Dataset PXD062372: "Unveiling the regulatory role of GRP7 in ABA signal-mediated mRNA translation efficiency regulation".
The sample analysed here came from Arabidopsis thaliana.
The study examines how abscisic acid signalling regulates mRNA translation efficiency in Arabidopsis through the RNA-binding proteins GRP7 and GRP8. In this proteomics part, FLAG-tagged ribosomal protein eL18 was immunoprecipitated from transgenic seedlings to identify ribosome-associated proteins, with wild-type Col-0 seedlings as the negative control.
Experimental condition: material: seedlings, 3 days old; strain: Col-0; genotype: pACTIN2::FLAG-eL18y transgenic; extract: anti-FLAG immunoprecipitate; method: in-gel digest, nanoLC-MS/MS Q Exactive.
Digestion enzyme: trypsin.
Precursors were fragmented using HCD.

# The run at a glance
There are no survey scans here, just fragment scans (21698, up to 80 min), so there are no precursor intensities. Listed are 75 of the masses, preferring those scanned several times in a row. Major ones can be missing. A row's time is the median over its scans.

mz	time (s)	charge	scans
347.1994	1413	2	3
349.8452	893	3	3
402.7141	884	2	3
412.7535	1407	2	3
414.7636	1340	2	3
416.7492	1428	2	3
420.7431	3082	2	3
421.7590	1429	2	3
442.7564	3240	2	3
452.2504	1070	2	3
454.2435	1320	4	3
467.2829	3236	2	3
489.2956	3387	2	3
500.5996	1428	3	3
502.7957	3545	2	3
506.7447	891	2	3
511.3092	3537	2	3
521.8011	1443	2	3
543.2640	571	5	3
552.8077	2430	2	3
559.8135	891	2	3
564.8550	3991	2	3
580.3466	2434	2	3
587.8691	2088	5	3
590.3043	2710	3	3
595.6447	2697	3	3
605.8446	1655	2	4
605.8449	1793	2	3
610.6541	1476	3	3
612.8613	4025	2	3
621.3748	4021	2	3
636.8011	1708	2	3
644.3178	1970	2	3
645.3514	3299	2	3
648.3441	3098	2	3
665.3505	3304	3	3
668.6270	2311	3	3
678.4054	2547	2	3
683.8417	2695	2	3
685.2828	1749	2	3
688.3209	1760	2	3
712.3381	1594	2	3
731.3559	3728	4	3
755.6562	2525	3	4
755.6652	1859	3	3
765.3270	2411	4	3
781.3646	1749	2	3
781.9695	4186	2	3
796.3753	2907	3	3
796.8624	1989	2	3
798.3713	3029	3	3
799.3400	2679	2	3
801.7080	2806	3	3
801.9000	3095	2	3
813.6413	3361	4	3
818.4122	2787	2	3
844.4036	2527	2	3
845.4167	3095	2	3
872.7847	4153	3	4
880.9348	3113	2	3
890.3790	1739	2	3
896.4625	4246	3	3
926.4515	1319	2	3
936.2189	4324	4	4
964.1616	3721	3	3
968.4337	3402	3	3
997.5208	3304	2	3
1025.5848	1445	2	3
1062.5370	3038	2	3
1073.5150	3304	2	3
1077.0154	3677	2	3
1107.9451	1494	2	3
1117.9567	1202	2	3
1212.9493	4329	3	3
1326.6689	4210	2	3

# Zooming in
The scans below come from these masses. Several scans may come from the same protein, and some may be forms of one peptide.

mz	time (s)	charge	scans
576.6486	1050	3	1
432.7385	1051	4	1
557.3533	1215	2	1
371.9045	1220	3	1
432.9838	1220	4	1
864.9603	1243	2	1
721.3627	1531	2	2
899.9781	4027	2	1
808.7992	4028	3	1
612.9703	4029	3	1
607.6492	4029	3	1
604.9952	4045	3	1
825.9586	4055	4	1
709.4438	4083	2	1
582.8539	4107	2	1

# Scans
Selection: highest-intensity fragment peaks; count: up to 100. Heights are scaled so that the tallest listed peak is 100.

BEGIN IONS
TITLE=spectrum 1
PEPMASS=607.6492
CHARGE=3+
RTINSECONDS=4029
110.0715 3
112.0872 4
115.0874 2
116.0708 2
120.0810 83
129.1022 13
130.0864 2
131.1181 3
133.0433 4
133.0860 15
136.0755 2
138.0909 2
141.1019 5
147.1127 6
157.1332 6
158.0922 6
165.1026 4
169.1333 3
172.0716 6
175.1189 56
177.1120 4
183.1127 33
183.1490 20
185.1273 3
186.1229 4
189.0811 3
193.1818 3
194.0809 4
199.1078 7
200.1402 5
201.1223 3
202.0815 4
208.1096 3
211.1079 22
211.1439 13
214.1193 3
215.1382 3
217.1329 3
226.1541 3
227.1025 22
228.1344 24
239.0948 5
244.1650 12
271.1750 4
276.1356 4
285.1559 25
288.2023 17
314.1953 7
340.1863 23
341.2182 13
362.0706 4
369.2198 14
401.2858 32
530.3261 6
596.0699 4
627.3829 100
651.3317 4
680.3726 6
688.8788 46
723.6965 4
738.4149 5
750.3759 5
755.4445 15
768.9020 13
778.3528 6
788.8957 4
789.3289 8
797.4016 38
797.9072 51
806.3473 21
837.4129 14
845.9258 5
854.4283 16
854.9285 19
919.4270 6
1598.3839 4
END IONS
Match: LNGC[+57.0215]PIELFQPEILR plus a sodium ion in place of a proton (+21.982 Da), site not determined
Certainty: 0.90
Source protein: Small ribosomal subunit protein uS9z (RPS16A, Q9SK22) (or a close relative)
Matched peaks:
112.0872 R-NH3 immonium
120.0810 F immonium
133.0433 C(cam) immonium
158.0922 y1-NH3
172.0716 int(NG)
175.1189 y1
183.1490 int(PI-CO)
199.1078 int(PE-CO)
200.1402 a2
211.1079 b2-NH3
211.1439 int(PI)
227.1025 int(PE)
228.1344 b2
271.1750 y2-NH3
276.1356 int(FQ)
285.1559 b3
288.2023 y2
314.1953 y5++
340.1863 int(PEI)
369.2198 y6-H2O++
401.2858 y3
530.3261 y4
627.3829 y5
680.3726 y11-NH3++
688.8788 y11++
738.4149 y6-NH3
750.3759 int(PIE[+21.9819]LFQ)
755.4445 y6
768.9020 y12++
778.3528 a7
788.8957 y13-NH3++
789.3289 b7-NH3
797.4016 y13++
797.9072 y13++ M+1
806.3473 b7
845.9258 y14-NH3++
854.4283 y14++
854.9285 y14++ M+1
919.4270 b8

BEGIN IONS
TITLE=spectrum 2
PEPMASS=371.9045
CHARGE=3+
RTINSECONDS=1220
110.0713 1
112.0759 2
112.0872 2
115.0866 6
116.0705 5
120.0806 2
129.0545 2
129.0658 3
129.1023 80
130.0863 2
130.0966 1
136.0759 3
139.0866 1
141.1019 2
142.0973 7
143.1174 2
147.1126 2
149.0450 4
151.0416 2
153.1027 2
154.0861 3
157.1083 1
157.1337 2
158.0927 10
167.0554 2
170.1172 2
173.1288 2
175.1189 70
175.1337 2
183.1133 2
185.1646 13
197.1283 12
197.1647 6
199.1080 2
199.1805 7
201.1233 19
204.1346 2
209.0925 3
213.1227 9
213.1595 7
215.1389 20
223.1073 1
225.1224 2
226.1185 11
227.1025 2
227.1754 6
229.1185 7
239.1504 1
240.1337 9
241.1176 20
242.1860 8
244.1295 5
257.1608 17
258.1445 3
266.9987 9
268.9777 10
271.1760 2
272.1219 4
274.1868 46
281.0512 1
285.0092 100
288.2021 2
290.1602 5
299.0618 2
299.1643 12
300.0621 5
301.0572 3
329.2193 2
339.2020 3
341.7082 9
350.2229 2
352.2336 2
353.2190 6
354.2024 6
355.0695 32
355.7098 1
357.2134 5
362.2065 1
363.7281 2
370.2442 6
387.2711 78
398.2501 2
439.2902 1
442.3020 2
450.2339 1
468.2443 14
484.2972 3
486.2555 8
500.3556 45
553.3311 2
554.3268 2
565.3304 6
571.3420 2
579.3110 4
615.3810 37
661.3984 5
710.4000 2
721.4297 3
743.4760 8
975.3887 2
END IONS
Match: KEIKDILVR
Certainty: 0.99
Source protein: Small ribosomal subunit protein uS9z (RPS16A, Q9SK22) (or a close relative)
Matched peaks:
112.0872 R-NH3 immonium
157.1083 y1-H2O
158.0927 y1-NH3
175.1189 y1
185.1646 int(LV-CO)
199.1805 int(IL-CO)
201.1233 int(DI-CO)
213.1595 int(LV)
227.1754 int(IL)
229.1185 int(DI)
240.1337 b2-H2O
241.1176 b2-NH3
242.1860 int(IK)
244.1295 int(KD)
257.1608 y2-NH3
258.1445 b2
274.1868 y2
299.1643 b5-NH3++
353.2190 b3-H2O
354.2024 b3-NH3
355.7098 b6-NH3++
357.2134 int(IKD)
363.7281 y6-NH3++
370.2442 y3-NH3
387.2711 y3
484.2972 y8-H2O++
486.2555 int(EIKD)
500.3556 y4
615.3810 y5
743.4760 y6

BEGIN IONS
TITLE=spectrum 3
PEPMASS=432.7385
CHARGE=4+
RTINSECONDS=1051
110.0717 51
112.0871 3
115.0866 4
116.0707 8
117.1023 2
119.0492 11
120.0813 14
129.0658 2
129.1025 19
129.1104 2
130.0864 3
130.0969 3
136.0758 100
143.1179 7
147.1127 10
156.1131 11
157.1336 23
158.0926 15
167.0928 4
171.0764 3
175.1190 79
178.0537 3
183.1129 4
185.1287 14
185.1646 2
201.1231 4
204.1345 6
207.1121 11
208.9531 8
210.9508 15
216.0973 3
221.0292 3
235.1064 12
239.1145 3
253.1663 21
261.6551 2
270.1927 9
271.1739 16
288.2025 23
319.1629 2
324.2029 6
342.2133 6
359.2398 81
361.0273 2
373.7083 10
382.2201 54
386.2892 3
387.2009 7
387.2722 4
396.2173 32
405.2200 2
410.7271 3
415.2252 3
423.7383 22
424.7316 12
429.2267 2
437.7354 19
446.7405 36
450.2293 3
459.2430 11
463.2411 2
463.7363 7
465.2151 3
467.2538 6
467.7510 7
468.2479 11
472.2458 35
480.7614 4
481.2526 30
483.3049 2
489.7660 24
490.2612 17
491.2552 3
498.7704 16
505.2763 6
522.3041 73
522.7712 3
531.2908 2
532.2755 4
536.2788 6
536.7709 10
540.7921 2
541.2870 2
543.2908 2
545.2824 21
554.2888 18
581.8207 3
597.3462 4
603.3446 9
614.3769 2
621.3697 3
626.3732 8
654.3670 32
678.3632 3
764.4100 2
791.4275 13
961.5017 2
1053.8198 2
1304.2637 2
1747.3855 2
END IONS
Match: IRVNGGGHTSQVYAIR
Certainty: 0.99
Source protein: Small ribosomal subunit protein uS9z (RPS16A, Q9SK22) (or a close relative)
Matched peaks:
110.0717 H immonium
112.0871 R-NH3 immonium
136.0758 Y immonium
157.1336 int(AI-CO)
158.0926 y1-NH3
175.1190 y1
185.1287 int(AI)
207.1121 int(YA-CO)
216.0973 int(SQ)
235.1064 int(YA)
239.1145 int(HT)
253.1663 b2-NH3
261.6551 y4++
270.1927 b2
271.1739 y2-NH3
288.2025 y2
342.2133 y3-NH3
359.2398 y3
396.2173 b8++
437.7354 b9-H2O++
446.7405 b9++
481.2526 b10-H2O++
483.3049 b4
490.2612 b10++
505.2763 y4-NH3
522.3041 y4
545.2824 b11-H2O++
554.2888 b11++
597.3462 b6
621.3697 y5
626.3732 a7
654.3670 b7
791.4275 b8
961.5017 b10-H2O

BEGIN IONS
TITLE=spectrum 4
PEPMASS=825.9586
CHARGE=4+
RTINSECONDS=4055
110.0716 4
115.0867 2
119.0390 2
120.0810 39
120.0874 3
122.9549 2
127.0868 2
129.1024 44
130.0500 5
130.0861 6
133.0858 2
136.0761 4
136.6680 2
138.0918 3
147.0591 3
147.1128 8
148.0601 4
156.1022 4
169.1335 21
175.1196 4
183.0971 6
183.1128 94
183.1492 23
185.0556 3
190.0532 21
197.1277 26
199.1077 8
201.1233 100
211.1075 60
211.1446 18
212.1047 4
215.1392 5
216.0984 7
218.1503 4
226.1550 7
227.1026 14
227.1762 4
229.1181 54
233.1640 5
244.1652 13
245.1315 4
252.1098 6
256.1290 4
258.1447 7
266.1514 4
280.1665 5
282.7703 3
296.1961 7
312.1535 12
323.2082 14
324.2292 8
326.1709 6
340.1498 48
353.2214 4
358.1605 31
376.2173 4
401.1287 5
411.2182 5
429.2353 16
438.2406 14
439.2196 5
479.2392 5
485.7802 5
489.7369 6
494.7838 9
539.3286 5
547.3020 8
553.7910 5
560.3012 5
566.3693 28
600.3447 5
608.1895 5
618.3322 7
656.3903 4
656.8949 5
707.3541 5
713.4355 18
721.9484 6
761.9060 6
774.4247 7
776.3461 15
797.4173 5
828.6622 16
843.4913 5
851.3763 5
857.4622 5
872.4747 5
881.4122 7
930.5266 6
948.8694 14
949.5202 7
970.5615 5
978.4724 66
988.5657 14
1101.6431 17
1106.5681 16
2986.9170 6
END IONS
Match: EVEVPVVGGHAGVTILPLLSQVKPPC[+71.0371]SFTQK
Certainty: 0.35
Competing matches: other 0.65
Source protein: Malate dehydrogenase 1, peroxisomal (PMDH1, O82399), if the peptide is right
Matched peaks:
110.0716 H immonium
120.0810 F immonium
129.1024 y1-H2O
130.0861 y1-NH3
138.0918 y2++
147.1128 y1
169.1335 int(VP-CO)
183.1492 int(LP-CO)
197.1277 int(VP)
201.1233 a2
211.1075 b2-H2O
211.1446 int(LP)
215.1392 int(TI)
216.0984 int(SQ)
226.1550 int(KP)
227.1762 int(IL)
229.1181 b2
252.1098 int(GGH)
258.1447 y2-NH3
296.1961 int(VPV)
323.2082 int(KPP)
324.2292 int(ILP)
326.1709 int(EVP)
340.1498 b3-H2O
358.1605 b3
376.2173 y3
439.2196 b4-H2O
489.7369 y8++
547.3020 int(PVVGGH)
553.7910 y9++
872.4747 y15++
881.4122 y7
948.8694 y27+++
978.4724 y8
1106.5681 y9

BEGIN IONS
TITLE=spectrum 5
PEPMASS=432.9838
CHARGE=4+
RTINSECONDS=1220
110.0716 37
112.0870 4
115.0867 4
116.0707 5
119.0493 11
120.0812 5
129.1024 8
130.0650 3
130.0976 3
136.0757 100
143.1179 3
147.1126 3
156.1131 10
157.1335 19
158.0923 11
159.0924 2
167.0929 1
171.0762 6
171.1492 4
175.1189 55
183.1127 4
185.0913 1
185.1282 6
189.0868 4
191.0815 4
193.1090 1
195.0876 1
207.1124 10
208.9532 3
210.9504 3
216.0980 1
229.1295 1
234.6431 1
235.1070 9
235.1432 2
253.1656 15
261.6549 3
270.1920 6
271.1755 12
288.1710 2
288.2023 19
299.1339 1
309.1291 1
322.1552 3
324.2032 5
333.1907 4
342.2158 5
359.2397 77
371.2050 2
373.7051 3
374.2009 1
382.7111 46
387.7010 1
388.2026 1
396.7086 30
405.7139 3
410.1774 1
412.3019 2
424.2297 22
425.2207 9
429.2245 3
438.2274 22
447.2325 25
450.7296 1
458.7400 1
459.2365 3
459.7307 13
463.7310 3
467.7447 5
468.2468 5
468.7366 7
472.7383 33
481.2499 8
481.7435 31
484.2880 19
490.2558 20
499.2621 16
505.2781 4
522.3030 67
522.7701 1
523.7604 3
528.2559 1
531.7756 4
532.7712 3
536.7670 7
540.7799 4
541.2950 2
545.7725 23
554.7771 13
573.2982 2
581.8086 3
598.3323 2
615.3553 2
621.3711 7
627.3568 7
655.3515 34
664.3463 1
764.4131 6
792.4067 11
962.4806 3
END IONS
Relative to scan 3, this peptide measures about 0.98 Da heavier. Recurring here: scan 3's b2, y1, y2, y3, y4, y4++ and y5. Moved by the same mass, divided by the ion's charge: that scan's b4 to 484.2880, b6 to 598.3323, b7 to 655.3515, b8 to 792.4067, b8++ to 396.7086.
Match: IRVN[+0.9840]GGGHTSQVYAIR
Certainty: 0.98
Source protein: Small ribosomal subunit protein uS9z (RPS16A, Q9SK22) (or a close relative)
Matched peaks:
110.0716 H immonium
112.0870 R-NH3 immonium
136.0757 Y immonium
157.1335 int(AI-CO)
158.0923 y1-NH3
167.0929 int(GH-CO)
171.0762 int(TS-H2O)
175.1189 y1
185.1282 int(AI)
189.0868 int(TS)
195.0876 int(GH)
207.1124 int(YA-CO)
216.0980 int(SQ)
235.1070 int(YA)
253.1656 b2-NH3
261.6549 y4++
270.1920 b2
271.1755 y2-NH3
288.2023 y2
309.1291 int(GGGH)
342.2158 y3-NH3
359.2397 y3
371.2050 int(RVN[+0.9840])
387.7010 b8-H2O++
396.7086 b8++
438.2274 b9-H2O++
447.2325 b9++
481.7435 b10-H2O++
484.2880 b4
505.2781 y4-NH3
522.3030 y4
545.7725 b11-H2O++
554.7771 b11++
598.3323 b6
621.3711 y5
627.3568 a7
655.3515 b7
764.4131 a8
792.4067 b8
962.4806 b10-H2O

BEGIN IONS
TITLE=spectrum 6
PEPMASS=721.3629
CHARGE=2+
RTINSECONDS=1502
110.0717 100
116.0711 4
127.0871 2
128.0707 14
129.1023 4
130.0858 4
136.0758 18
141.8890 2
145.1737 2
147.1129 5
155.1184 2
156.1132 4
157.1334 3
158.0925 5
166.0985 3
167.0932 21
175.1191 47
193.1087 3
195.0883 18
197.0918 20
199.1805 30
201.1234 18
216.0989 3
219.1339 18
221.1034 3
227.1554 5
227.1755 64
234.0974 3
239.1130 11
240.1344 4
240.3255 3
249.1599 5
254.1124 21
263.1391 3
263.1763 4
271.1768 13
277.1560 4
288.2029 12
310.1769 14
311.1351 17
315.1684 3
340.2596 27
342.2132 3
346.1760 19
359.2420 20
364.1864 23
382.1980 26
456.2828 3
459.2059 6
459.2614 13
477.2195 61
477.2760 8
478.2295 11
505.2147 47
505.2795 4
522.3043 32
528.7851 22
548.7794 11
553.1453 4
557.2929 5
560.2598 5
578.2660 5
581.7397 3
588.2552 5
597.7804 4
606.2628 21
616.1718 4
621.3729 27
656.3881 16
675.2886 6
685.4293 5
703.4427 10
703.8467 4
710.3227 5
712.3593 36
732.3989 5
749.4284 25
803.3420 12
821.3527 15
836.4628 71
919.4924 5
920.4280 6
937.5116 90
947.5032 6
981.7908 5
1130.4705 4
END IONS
Compared with scan 3, this peptide measures about 286.21 Da lighter. Recurring here: scan 3's y1, y2, y3, y4 and y5. Moved by the same mass: scan 3's b4 to 197.0918 (b2 here), b6 to 311.1351 (b4 here), b8 to 505.2147 (b6 here).
Match: VN[-17.0265]GGGHTSQVYAIR
Certainty: 0.75
Competing matches: other 0.25
Source protein: Small ribosomal subunit protein uS9z (RPS16A, Q9SK22) (or a close relative), if the peptide is right
Matched peaks:
110.0717 H immonium
136.0758 Y immonium
158.0925 y1-NH3
167.0932 int(GH-CO)
175.1191 y1
195.0883 int(GH)
197.0918 b2
216.0989 int(SQ)
221.1034 int(HT-H2O)
239.1130 int(HT)
254.1124 b3
263.1391 int(VY)
271.1768 y2-NH3
288.2029 y2
311.1351 b4
315.1684 int(SQV)
342.2132 y3-NH3
359.2420 y3
477.2195 a6
478.2295 int(SQVY)
505.2147 b6
505.2795 y4-NH3
522.3043 y4
528.7851 y9-H2O++
557.2929 y10-H2O++
578.2660 a7
588.2552 b7-H2O
606.2628 b7
621.3729 y5
675.2886 b8-H2O
712.3593 p-H2O++
732.3989 y6-NH3
749.4284 y6
803.3420 b9-H2O
821.3527 b9
836.4628 y7
919.4924 y8-H2O
920.4280 b10
937.5116 y8

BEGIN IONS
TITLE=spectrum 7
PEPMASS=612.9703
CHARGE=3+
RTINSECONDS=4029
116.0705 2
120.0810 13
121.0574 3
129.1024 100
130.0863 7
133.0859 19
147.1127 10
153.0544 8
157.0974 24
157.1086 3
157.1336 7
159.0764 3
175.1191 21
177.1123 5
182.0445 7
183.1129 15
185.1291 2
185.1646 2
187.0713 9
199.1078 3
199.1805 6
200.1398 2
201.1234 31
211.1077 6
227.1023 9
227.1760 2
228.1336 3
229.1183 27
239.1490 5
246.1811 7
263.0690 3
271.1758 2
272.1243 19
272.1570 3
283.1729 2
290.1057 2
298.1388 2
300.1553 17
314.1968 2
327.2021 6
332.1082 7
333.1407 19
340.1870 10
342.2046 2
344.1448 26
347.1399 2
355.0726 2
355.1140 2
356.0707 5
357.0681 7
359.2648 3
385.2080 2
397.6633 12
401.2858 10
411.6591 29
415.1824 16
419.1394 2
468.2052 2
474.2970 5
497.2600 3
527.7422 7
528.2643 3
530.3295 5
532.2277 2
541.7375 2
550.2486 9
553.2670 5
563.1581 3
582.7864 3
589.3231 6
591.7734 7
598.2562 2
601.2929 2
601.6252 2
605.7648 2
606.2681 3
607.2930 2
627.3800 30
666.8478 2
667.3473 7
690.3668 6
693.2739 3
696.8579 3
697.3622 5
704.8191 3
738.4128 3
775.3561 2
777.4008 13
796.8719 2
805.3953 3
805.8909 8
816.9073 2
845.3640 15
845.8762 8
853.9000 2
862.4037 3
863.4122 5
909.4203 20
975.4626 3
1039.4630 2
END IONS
Match: GVDLDALLDM[+15.9949]STDDLVK at M+1
Certainty: 0.90
Source protein: Small ribosomal subunit protein uS19u (RPS15A, Q08112) (or a close relative)
Matched peaks:
129.1024 a2
130.0863 y1-NH3
147.1127 y1
157.0974 b2
246.1811 y2
272.1243 b3
300.1553 int(LDA)
332.1082 int(TDD)
342.2046 int(LLD)
344.1448 int(DLD)
359.2648 y3
385.2080 b4
415.1824 int(DLDA)
419.1394 int(STDD)
474.2970 y4
553.2670 b6-H2O
589.3231 y5
690.3668 y6
777.4008 y7
975.4626 y9-CH4SO
1039.4630 y9

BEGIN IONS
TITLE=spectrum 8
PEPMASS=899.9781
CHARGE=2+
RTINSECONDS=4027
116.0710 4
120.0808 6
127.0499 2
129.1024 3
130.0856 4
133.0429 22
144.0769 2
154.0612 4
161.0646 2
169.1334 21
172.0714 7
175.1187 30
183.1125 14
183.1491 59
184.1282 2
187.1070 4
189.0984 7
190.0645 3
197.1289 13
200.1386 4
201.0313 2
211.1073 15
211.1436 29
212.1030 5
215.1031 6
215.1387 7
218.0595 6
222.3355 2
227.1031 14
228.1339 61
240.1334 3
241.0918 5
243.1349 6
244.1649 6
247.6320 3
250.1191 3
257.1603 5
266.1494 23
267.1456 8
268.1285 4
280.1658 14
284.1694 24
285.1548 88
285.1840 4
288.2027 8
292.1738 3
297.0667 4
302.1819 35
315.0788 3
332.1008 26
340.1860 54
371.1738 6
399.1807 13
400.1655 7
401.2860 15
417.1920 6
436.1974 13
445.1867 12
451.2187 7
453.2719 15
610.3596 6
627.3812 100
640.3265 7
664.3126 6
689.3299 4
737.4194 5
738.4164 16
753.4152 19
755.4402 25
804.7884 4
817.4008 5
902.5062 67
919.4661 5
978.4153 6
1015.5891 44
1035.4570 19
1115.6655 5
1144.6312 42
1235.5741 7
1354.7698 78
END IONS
Compared with scan 1, the neutral mass is about 21.98 Da lighter. The peaks in common include scan 1's b2, b3, y1, y2, y3, y5 and y6.
Match: LNGC[+57.0215]PIELFQPEILR
Certainty: 0.99
Source protein: Small ribosomal subunit protein uS9z (RPS16A, Q9SK22) (or a close relative)
Matched peaks:
120.0808 F immonium
133.0429 C(cam) immonium
144.0769 int(NG-CO)
172.0714 int(NG)
175.1187 y1
183.1491 int(PI-CO)
190.0645 int(GC[+57.0215]-CO)
200.1386 a2
211.1073 b2-NH3
211.1436 int(PI)
215.1387 int(IE-CO)
218.0595 int(GC[+57.0215])
227.1031 int(PE)
228.1339 b2
243.1349 int(IE)
257.1603 a3
267.1456 b3-H2O
268.1285 b3-NH3
285.1548 b3
288.2027 y2
332.1008 int(NGC[+57.0215])
340.1860 int(PIE)
371.1738 int(C[+57.0215]PI)
401.2860 y3
417.1920 a4
445.1867 b4
453.2719 int(PIEL)
610.3596 y5-NH3
627.3812 y5
738.4164 y6-NH3
755.4402 y6
902.5062 y7
1015.5891 y8
1144.6312 y9
1354.7698 y11

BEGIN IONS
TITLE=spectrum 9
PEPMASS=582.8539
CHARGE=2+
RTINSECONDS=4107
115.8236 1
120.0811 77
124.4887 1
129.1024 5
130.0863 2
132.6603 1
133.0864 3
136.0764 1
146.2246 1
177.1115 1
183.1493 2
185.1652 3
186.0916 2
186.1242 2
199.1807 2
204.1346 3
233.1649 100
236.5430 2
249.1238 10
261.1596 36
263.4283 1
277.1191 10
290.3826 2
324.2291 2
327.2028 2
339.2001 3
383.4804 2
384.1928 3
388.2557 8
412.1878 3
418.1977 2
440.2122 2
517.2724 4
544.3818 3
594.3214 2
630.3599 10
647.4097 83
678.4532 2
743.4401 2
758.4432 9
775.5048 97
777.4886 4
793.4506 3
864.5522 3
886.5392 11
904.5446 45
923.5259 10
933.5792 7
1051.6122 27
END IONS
Match: unknown

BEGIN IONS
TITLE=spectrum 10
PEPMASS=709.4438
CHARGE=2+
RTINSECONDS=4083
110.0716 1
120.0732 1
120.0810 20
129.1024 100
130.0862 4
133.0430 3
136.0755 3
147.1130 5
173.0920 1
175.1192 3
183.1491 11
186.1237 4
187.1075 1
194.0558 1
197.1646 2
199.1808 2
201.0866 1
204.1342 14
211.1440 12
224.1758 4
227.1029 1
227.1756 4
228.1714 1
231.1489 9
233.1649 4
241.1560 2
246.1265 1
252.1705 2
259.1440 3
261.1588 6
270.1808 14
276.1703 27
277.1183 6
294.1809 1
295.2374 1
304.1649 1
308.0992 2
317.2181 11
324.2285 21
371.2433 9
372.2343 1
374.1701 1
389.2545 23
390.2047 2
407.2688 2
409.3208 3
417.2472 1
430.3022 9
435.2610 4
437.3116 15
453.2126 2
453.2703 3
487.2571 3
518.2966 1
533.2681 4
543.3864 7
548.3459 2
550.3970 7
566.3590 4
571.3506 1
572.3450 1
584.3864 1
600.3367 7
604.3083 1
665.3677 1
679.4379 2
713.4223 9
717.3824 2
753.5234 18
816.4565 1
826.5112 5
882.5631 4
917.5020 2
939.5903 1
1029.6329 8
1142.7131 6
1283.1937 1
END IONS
Match: FKIFEPILLLGK
Certainty: 0.99
Source protein: Small ribosomal subunit protein uS9z (RPS16A, Q9SK22)
Matched peaks:
120.0810 F immonium
129.1024 y1-H2O
130.0862 y1-NH3
147.1130 y1
186.1237 y2-H2O
187.1075 y2-NH3
204.1342 y2
259.1440 b2-NH3
276.1703 b2
317.2181 y3
324.2285 int(PIL)
371.2433 b3-H2O
374.1701 int(FEP)
389.2545 b3
390.2047 int(IFE)
430.3022 y4
437.3116 int(PILL)
453.2703 int(EPIL)
487.2571 int(IFEP)
518.2966 int(KIFE)
543.3864 y5
550.3970 int(PILLL)
665.3677 b5
753.5234 y7
882.5631 y8
1029.6329 y9
1142.7131 y10
Another precursor seems to contribute: HLSDPFGNNLLTVIAGTAER/3 at m/z 709.04, with y1 175.1192, b4 453.2126, y5 533.2681, y6 604.3083, y8 816.4565, y9 917.5020

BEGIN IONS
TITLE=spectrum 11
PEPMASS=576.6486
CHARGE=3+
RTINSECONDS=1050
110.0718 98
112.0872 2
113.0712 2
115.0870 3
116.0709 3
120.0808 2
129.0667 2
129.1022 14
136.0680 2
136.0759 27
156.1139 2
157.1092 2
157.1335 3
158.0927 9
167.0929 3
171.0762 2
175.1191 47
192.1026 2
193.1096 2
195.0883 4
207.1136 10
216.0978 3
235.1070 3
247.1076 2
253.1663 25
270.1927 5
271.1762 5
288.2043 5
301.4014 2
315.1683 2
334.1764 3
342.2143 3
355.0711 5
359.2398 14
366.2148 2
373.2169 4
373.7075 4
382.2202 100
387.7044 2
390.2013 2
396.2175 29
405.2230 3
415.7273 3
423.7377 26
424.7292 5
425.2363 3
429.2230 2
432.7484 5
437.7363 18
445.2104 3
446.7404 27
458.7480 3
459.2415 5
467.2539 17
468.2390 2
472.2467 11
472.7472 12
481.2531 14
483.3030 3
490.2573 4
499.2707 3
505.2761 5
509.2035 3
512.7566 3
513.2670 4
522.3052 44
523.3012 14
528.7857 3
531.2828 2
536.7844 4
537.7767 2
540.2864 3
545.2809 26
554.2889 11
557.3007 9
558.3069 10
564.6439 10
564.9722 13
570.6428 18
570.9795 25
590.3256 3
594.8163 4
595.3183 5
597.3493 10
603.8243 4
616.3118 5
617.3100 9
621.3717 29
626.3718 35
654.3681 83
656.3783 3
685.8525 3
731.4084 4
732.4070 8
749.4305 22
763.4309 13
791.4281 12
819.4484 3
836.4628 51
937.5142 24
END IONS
The same neutral mass as scan 3, in a different charge state and at about the same time. Recurring here: scan 3's b9++, b10++, b11++, y1, y2, y3, y4 and y5.
Match: IRVNGGGHTSQVYAIR
Certainty: 0.99
Source protein: Small ribosomal subunit protein uS9z (RPS16A, Q9SK22) (or a close relative)
Matched peaks:
110.0718 H immonium
112.0872 R-NH3 immonium
136.0759 Y immonium
157.1092 y1-H2O
158.0927 y1-NH3
167.0929 int(GH-CO)
175.1191 y1
195.0883 int(GH)
207.1136 int(YA-CO)
216.0978 int(SQ)
235.1070 int(YA)
253.1663 b2-NH3
270.1927 b2
271.1762 y2-NH3
288.2043 y2
315.1683 int(SQV)
334.1764 int(VYA)
342.2143 y3-NH3
359.2398 y3
387.7044 b8-NH3++
396.2175 b8++
437.7363 b9-H2O++
446.7404 b9++
481.2531 b10-H2O++
483.3030 b4
490.2573 b10++
505.2761 y4-NH3
522.3052 y4
523.3012 b5-NH3
528.7857 y9-H2O++
545.2809 b11-H2O++
554.2889 b11++
557.3007 y10-H2O++
570.6428 p-H2O+++
570.9795 p-NH3+++
594.8163 y11++
595.3183 y11++ M+1
597.3493 b6
603.8243 b12++
621.3717 y5
626.3718 a7
654.3681 b7
732.4070 y6-NH3
749.4305 y6
763.4309 a8
791.4281 b8
836.4628 y7
937.5142 y8

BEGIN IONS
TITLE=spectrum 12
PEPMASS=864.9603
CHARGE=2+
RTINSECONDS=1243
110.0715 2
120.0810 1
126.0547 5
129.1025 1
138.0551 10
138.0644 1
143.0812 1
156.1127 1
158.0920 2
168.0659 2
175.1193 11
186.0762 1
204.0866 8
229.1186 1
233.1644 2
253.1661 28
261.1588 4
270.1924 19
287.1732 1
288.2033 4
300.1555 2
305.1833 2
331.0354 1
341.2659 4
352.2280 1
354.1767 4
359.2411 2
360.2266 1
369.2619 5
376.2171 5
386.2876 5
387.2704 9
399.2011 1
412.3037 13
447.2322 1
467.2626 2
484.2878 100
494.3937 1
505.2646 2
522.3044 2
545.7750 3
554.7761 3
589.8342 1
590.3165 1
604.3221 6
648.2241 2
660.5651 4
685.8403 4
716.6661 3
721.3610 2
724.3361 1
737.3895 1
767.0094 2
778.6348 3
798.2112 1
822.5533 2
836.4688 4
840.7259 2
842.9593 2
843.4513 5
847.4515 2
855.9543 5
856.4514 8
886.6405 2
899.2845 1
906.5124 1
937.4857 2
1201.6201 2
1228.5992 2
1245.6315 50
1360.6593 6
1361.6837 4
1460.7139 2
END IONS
Same neutral mass as scan 5, in a different charge state and at about the same time. The peaks in common include that scan's b2, b4, b9++, b11++, y1, y2, y3 and y4.
Match: IRVN[+0.9840]GGGHTSQVYAIR
Certainty: 0.99
Source protein: Small ribosomal subunit protein uS9z (RPS16A, Q9SK22) (or a close relative)
Matched peaks:
110.0715 H immonium
158.0920 y1-NH3
175.1193 y1
253.1661 b2-NH3
270.1924 b2
288.2033 y2
341.2659 a3
359.2411 y3
369.2619 b3
447.2322 b9++
467.2626 b4-NH3
484.2878 b4
522.3044 y4
545.7750 b11-H2O++
554.7761 b11++
685.8403 b13++
721.3610 b14++
836.4688 y7
855.9543 p-H2O++
856.4514 p-NH3++
1228.5992 y12-NH3
1245.6315 y12
1360.6593 y13

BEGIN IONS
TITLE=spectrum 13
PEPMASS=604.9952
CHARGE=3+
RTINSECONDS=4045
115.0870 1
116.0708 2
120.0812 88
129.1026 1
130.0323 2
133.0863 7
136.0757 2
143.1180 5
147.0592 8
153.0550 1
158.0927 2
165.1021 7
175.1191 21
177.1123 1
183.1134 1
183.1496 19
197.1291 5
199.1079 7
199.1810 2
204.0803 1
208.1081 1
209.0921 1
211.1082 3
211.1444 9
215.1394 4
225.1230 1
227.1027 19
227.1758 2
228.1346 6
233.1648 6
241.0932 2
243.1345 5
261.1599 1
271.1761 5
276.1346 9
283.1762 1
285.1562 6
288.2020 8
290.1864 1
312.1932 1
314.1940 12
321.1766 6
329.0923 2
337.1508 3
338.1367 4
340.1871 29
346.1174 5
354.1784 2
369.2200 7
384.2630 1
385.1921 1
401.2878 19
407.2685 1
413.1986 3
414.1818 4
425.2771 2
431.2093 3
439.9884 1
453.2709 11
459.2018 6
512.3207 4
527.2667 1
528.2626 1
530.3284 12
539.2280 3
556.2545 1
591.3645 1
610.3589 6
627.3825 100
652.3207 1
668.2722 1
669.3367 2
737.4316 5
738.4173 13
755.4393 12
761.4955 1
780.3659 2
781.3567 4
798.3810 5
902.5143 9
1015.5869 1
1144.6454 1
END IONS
Relative to scan 8, this peptide measures about 14.02 Da heavier. The peaks in common include scan 8's y1, y2, y3, y5, y6, y7, y8 and y9. Moved by the same mass: scan 8's b4 to 459.2018.
Match: LNGC[+71.0371]PIELFQPEILR
Certainty: 0.90
Source protein: Small ribosomal subunit protein uS9z (RPS16A, Q9SK22) (or a close relative)
Matched peaks:
120.0812 F immonium
158.0927 y1-NH3
175.1191 y1
183.1496 int(PI-CO)
199.1079 int(PE-CO)
199.1810 int(IL-CO)
209.0921 int(PE-H2O)
211.1082 b2-NH3
211.1444 int(PI)
215.1394 int(IE-CO)
225.1230 int(IE-H2O)
227.1027 int(PE)
227.1758 int(IL)
228.1346 b2
233.1648 int(LF-CO)
243.1345 int(IE)
261.1599 int(LF)
271.1761 y2-NH3
276.1346 int(FQ)
285.1562 b3
288.2020 y2
314.1940 y5++
340.1871 int(PIE)
346.1174 int(NGC[+71.0371])
369.2200 y6-H2O++
384.2630 y3-NH3
385.1921 int(C[+71.0371]PI)
401.2878 y3
431.2093 a4
453.2709 int(PIEL)
459.2018 b4
512.3207 y4-H2O
528.2626 a5
530.3284 y4
539.2280 b5-NH3
556.2545 b5
610.3589 y5-NH3
627.3825 y5
652.3207 b6-NH3
669.3367 b6
737.4316 y6-H2O
738.4173 y6-NH3
755.4393 y6
780.3659 b7-H2O
781.3567 b7-NH3
798.3810 b7
902.5143 y7
1015.5869 y8
1144.6454 y9

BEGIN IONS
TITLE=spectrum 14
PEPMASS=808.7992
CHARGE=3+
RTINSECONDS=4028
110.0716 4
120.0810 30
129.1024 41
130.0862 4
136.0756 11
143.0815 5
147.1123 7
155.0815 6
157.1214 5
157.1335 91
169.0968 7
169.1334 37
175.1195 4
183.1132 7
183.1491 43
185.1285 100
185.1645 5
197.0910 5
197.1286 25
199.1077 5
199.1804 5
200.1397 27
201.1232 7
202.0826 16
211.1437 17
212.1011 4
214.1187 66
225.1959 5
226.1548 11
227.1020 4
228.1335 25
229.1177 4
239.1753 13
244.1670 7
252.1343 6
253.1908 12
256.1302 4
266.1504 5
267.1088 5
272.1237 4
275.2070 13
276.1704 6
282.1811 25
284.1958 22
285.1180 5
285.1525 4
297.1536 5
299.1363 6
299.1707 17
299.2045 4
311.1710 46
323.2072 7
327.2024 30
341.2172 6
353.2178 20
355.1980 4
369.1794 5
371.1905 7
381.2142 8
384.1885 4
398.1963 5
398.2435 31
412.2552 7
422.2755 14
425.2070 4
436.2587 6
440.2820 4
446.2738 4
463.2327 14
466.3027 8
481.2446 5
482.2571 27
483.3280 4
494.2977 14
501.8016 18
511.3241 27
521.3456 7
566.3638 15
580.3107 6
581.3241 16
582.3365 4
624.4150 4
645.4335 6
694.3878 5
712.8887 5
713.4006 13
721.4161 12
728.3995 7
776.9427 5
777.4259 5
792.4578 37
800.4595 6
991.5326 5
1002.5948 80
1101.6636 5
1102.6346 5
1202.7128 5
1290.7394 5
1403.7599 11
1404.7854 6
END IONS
Match: AIVNIISNPVNSTVPIAAEVFKK
Certainty: 0.50
Competing matches: AIVNLISNPVNSTVPIAAEVFKK 0.50
Mass alone cannot separate the I and L versions.
Source protein: Malate dehydrogenase 1, peroxisomal (PMDH1, O82399) (or a close relative)
Matched peaks (best match):
120.0810 F immonium
129.1024 y1-H2O
130.0862 y1-NH3
147.1123 y1
157.1335 a2
185.1285 b2
272.1237 int(AAE)
275.2070 y2
282.1811 int(PIA)
284.1958 b3
299.1363 int(SNP)
311.1710 int(NPV)
327.2024 int(IVN)
341.2172 int(NII)
353.2178 int(PIAA)
371.1905 int(AAEV)
381.2142 b4-NH3
398.2435 b4
422.2755 y3
482.2571 int(PIAAE)
483.3280 a5
494.2977 b5-NH3
501.8016 y9++
511.3241 b5
521.3456 y4
581.3241 int(PIAAEV)
624.4150 b6
721.4161 y6
792.4578 y7
800.4595 y15++
1002.5948 y9
1101.6636 y10
1202.7128 y11
1404.7854 b14-H2O

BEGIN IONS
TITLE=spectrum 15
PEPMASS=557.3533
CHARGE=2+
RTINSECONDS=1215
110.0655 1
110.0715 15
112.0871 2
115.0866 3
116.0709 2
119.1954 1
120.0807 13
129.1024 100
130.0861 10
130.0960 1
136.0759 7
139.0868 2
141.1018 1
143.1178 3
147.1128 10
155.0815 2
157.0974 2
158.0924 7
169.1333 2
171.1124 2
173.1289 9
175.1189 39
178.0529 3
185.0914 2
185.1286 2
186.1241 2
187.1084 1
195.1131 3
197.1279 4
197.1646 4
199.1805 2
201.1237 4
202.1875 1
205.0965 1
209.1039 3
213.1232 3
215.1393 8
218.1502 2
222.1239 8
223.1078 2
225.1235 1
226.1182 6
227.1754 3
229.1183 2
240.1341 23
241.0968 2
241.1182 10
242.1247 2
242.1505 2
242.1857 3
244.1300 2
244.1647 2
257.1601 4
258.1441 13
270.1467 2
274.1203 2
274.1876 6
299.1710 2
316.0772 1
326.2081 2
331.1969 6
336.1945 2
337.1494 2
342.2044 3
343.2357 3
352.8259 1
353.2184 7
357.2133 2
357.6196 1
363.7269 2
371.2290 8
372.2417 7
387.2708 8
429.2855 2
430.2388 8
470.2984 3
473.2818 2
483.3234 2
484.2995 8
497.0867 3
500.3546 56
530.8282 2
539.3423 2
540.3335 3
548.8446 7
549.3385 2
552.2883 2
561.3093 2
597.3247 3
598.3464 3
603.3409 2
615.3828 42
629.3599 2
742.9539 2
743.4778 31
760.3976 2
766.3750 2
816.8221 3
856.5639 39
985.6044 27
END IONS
The same neutral mass as scan 2, at another charge and at about the same time. The peaks in common include scan 2's b2, y1, y2, y3, y4, y5 and y6.
Match: KEIKDILVR
Certainty: 0.99
Source protein: Small ribosomal subunit protein uS9z (RPS16A, Q9SK22) (or a close relative)
Matched peaks:
112.0871 R-NH3 immonium
158.0924 y1-NH3
175.1189 y1
199.1805 int(IL-CO)
201.1237 int(DI-CO)
227.1754 int(IL)
229.1183 int(DI)
240.1341 b2-H2O
241.1182 b2-NH3
242.1857 int(IK)
244.1300 int(KD)
257.1601 y2-NH3
258.1441 b2
274.1876 y2
342.2044 int(DIL)
343.2357 a3
353.2184 b3-H2O
357.2133 int(IKD)
363.7269 y6-NH3++
371.2290 b3
372.2417 y6++
387.2708 y3
470.2984 b8++
484.2995 y8-H2O++
500.3546 y4
548.8446 p-NH3++
597.3247 b5-NH3
615.3828 y5
743.4778 y6
856.5639 y7
985.6044 y8

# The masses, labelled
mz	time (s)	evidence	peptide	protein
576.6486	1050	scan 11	IRVNGGGHTSQVYAIR	RPS16A (or a close relative)
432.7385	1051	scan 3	IRVNGGGHTSQVYAIR	RPS16A (or a close relative)
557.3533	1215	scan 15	KEIKDILVR	RPS16A (or a close relative)
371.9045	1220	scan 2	KEIKDILVR	RPS16A (or a close relative)
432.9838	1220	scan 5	IRVN[+0.9840]GGGHTSQVYAIR	RPS16A (or a close relative)
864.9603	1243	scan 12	IRVN[+0.9840]GGGHTSQVYAIR	RPS16A (or a close relative)
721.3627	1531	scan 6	VN[-17.0265]GGGHTSQVYAIR (uncertain)	RPS16A (or a close relative), if the peptide is right
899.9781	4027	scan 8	LNGC[+57.0215]PIELFQPEILR	RPS16A (or a close relative)
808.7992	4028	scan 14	AIVNIISNPVNSTVPIAAEVFKK (I or L uncertain)	PMDH1 (or a close relative)
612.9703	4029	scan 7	GVDLDALLDM[+15.9949]STDDLVK at M+1	RPS15A (or a close relative)
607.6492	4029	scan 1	LNGC[+57.0215]PIELFQPEILR with a sodium ion in place of a proton (+21.982 Da) (unlocalised)	RPS16A (or a close relative)
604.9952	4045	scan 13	LNGC[+71.0371]PIELFQPEILR	RPS16A (or a close relative)
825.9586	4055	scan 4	EVEVPVVGGHAGVTILPLLSQVKPPC[+71.0371]SFTQK (only a guess)	PMDH1, if the peptide is right
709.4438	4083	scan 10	FKIFEPILLLGK	RPS16A
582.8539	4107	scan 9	unassigned	-

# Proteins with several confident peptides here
- Scans 1, 2, 3, 5, 8, 10, 11, 12, 13 and 15: 4 peptides of Small ribosomal subunit protein uS9z (RPS16A, Q9SK22). These scans cover residues 34-60, 70-85 and 106-114 of its 146 residues. 3 of the peptides could also come from a close relative. Scan 6 may belong here too.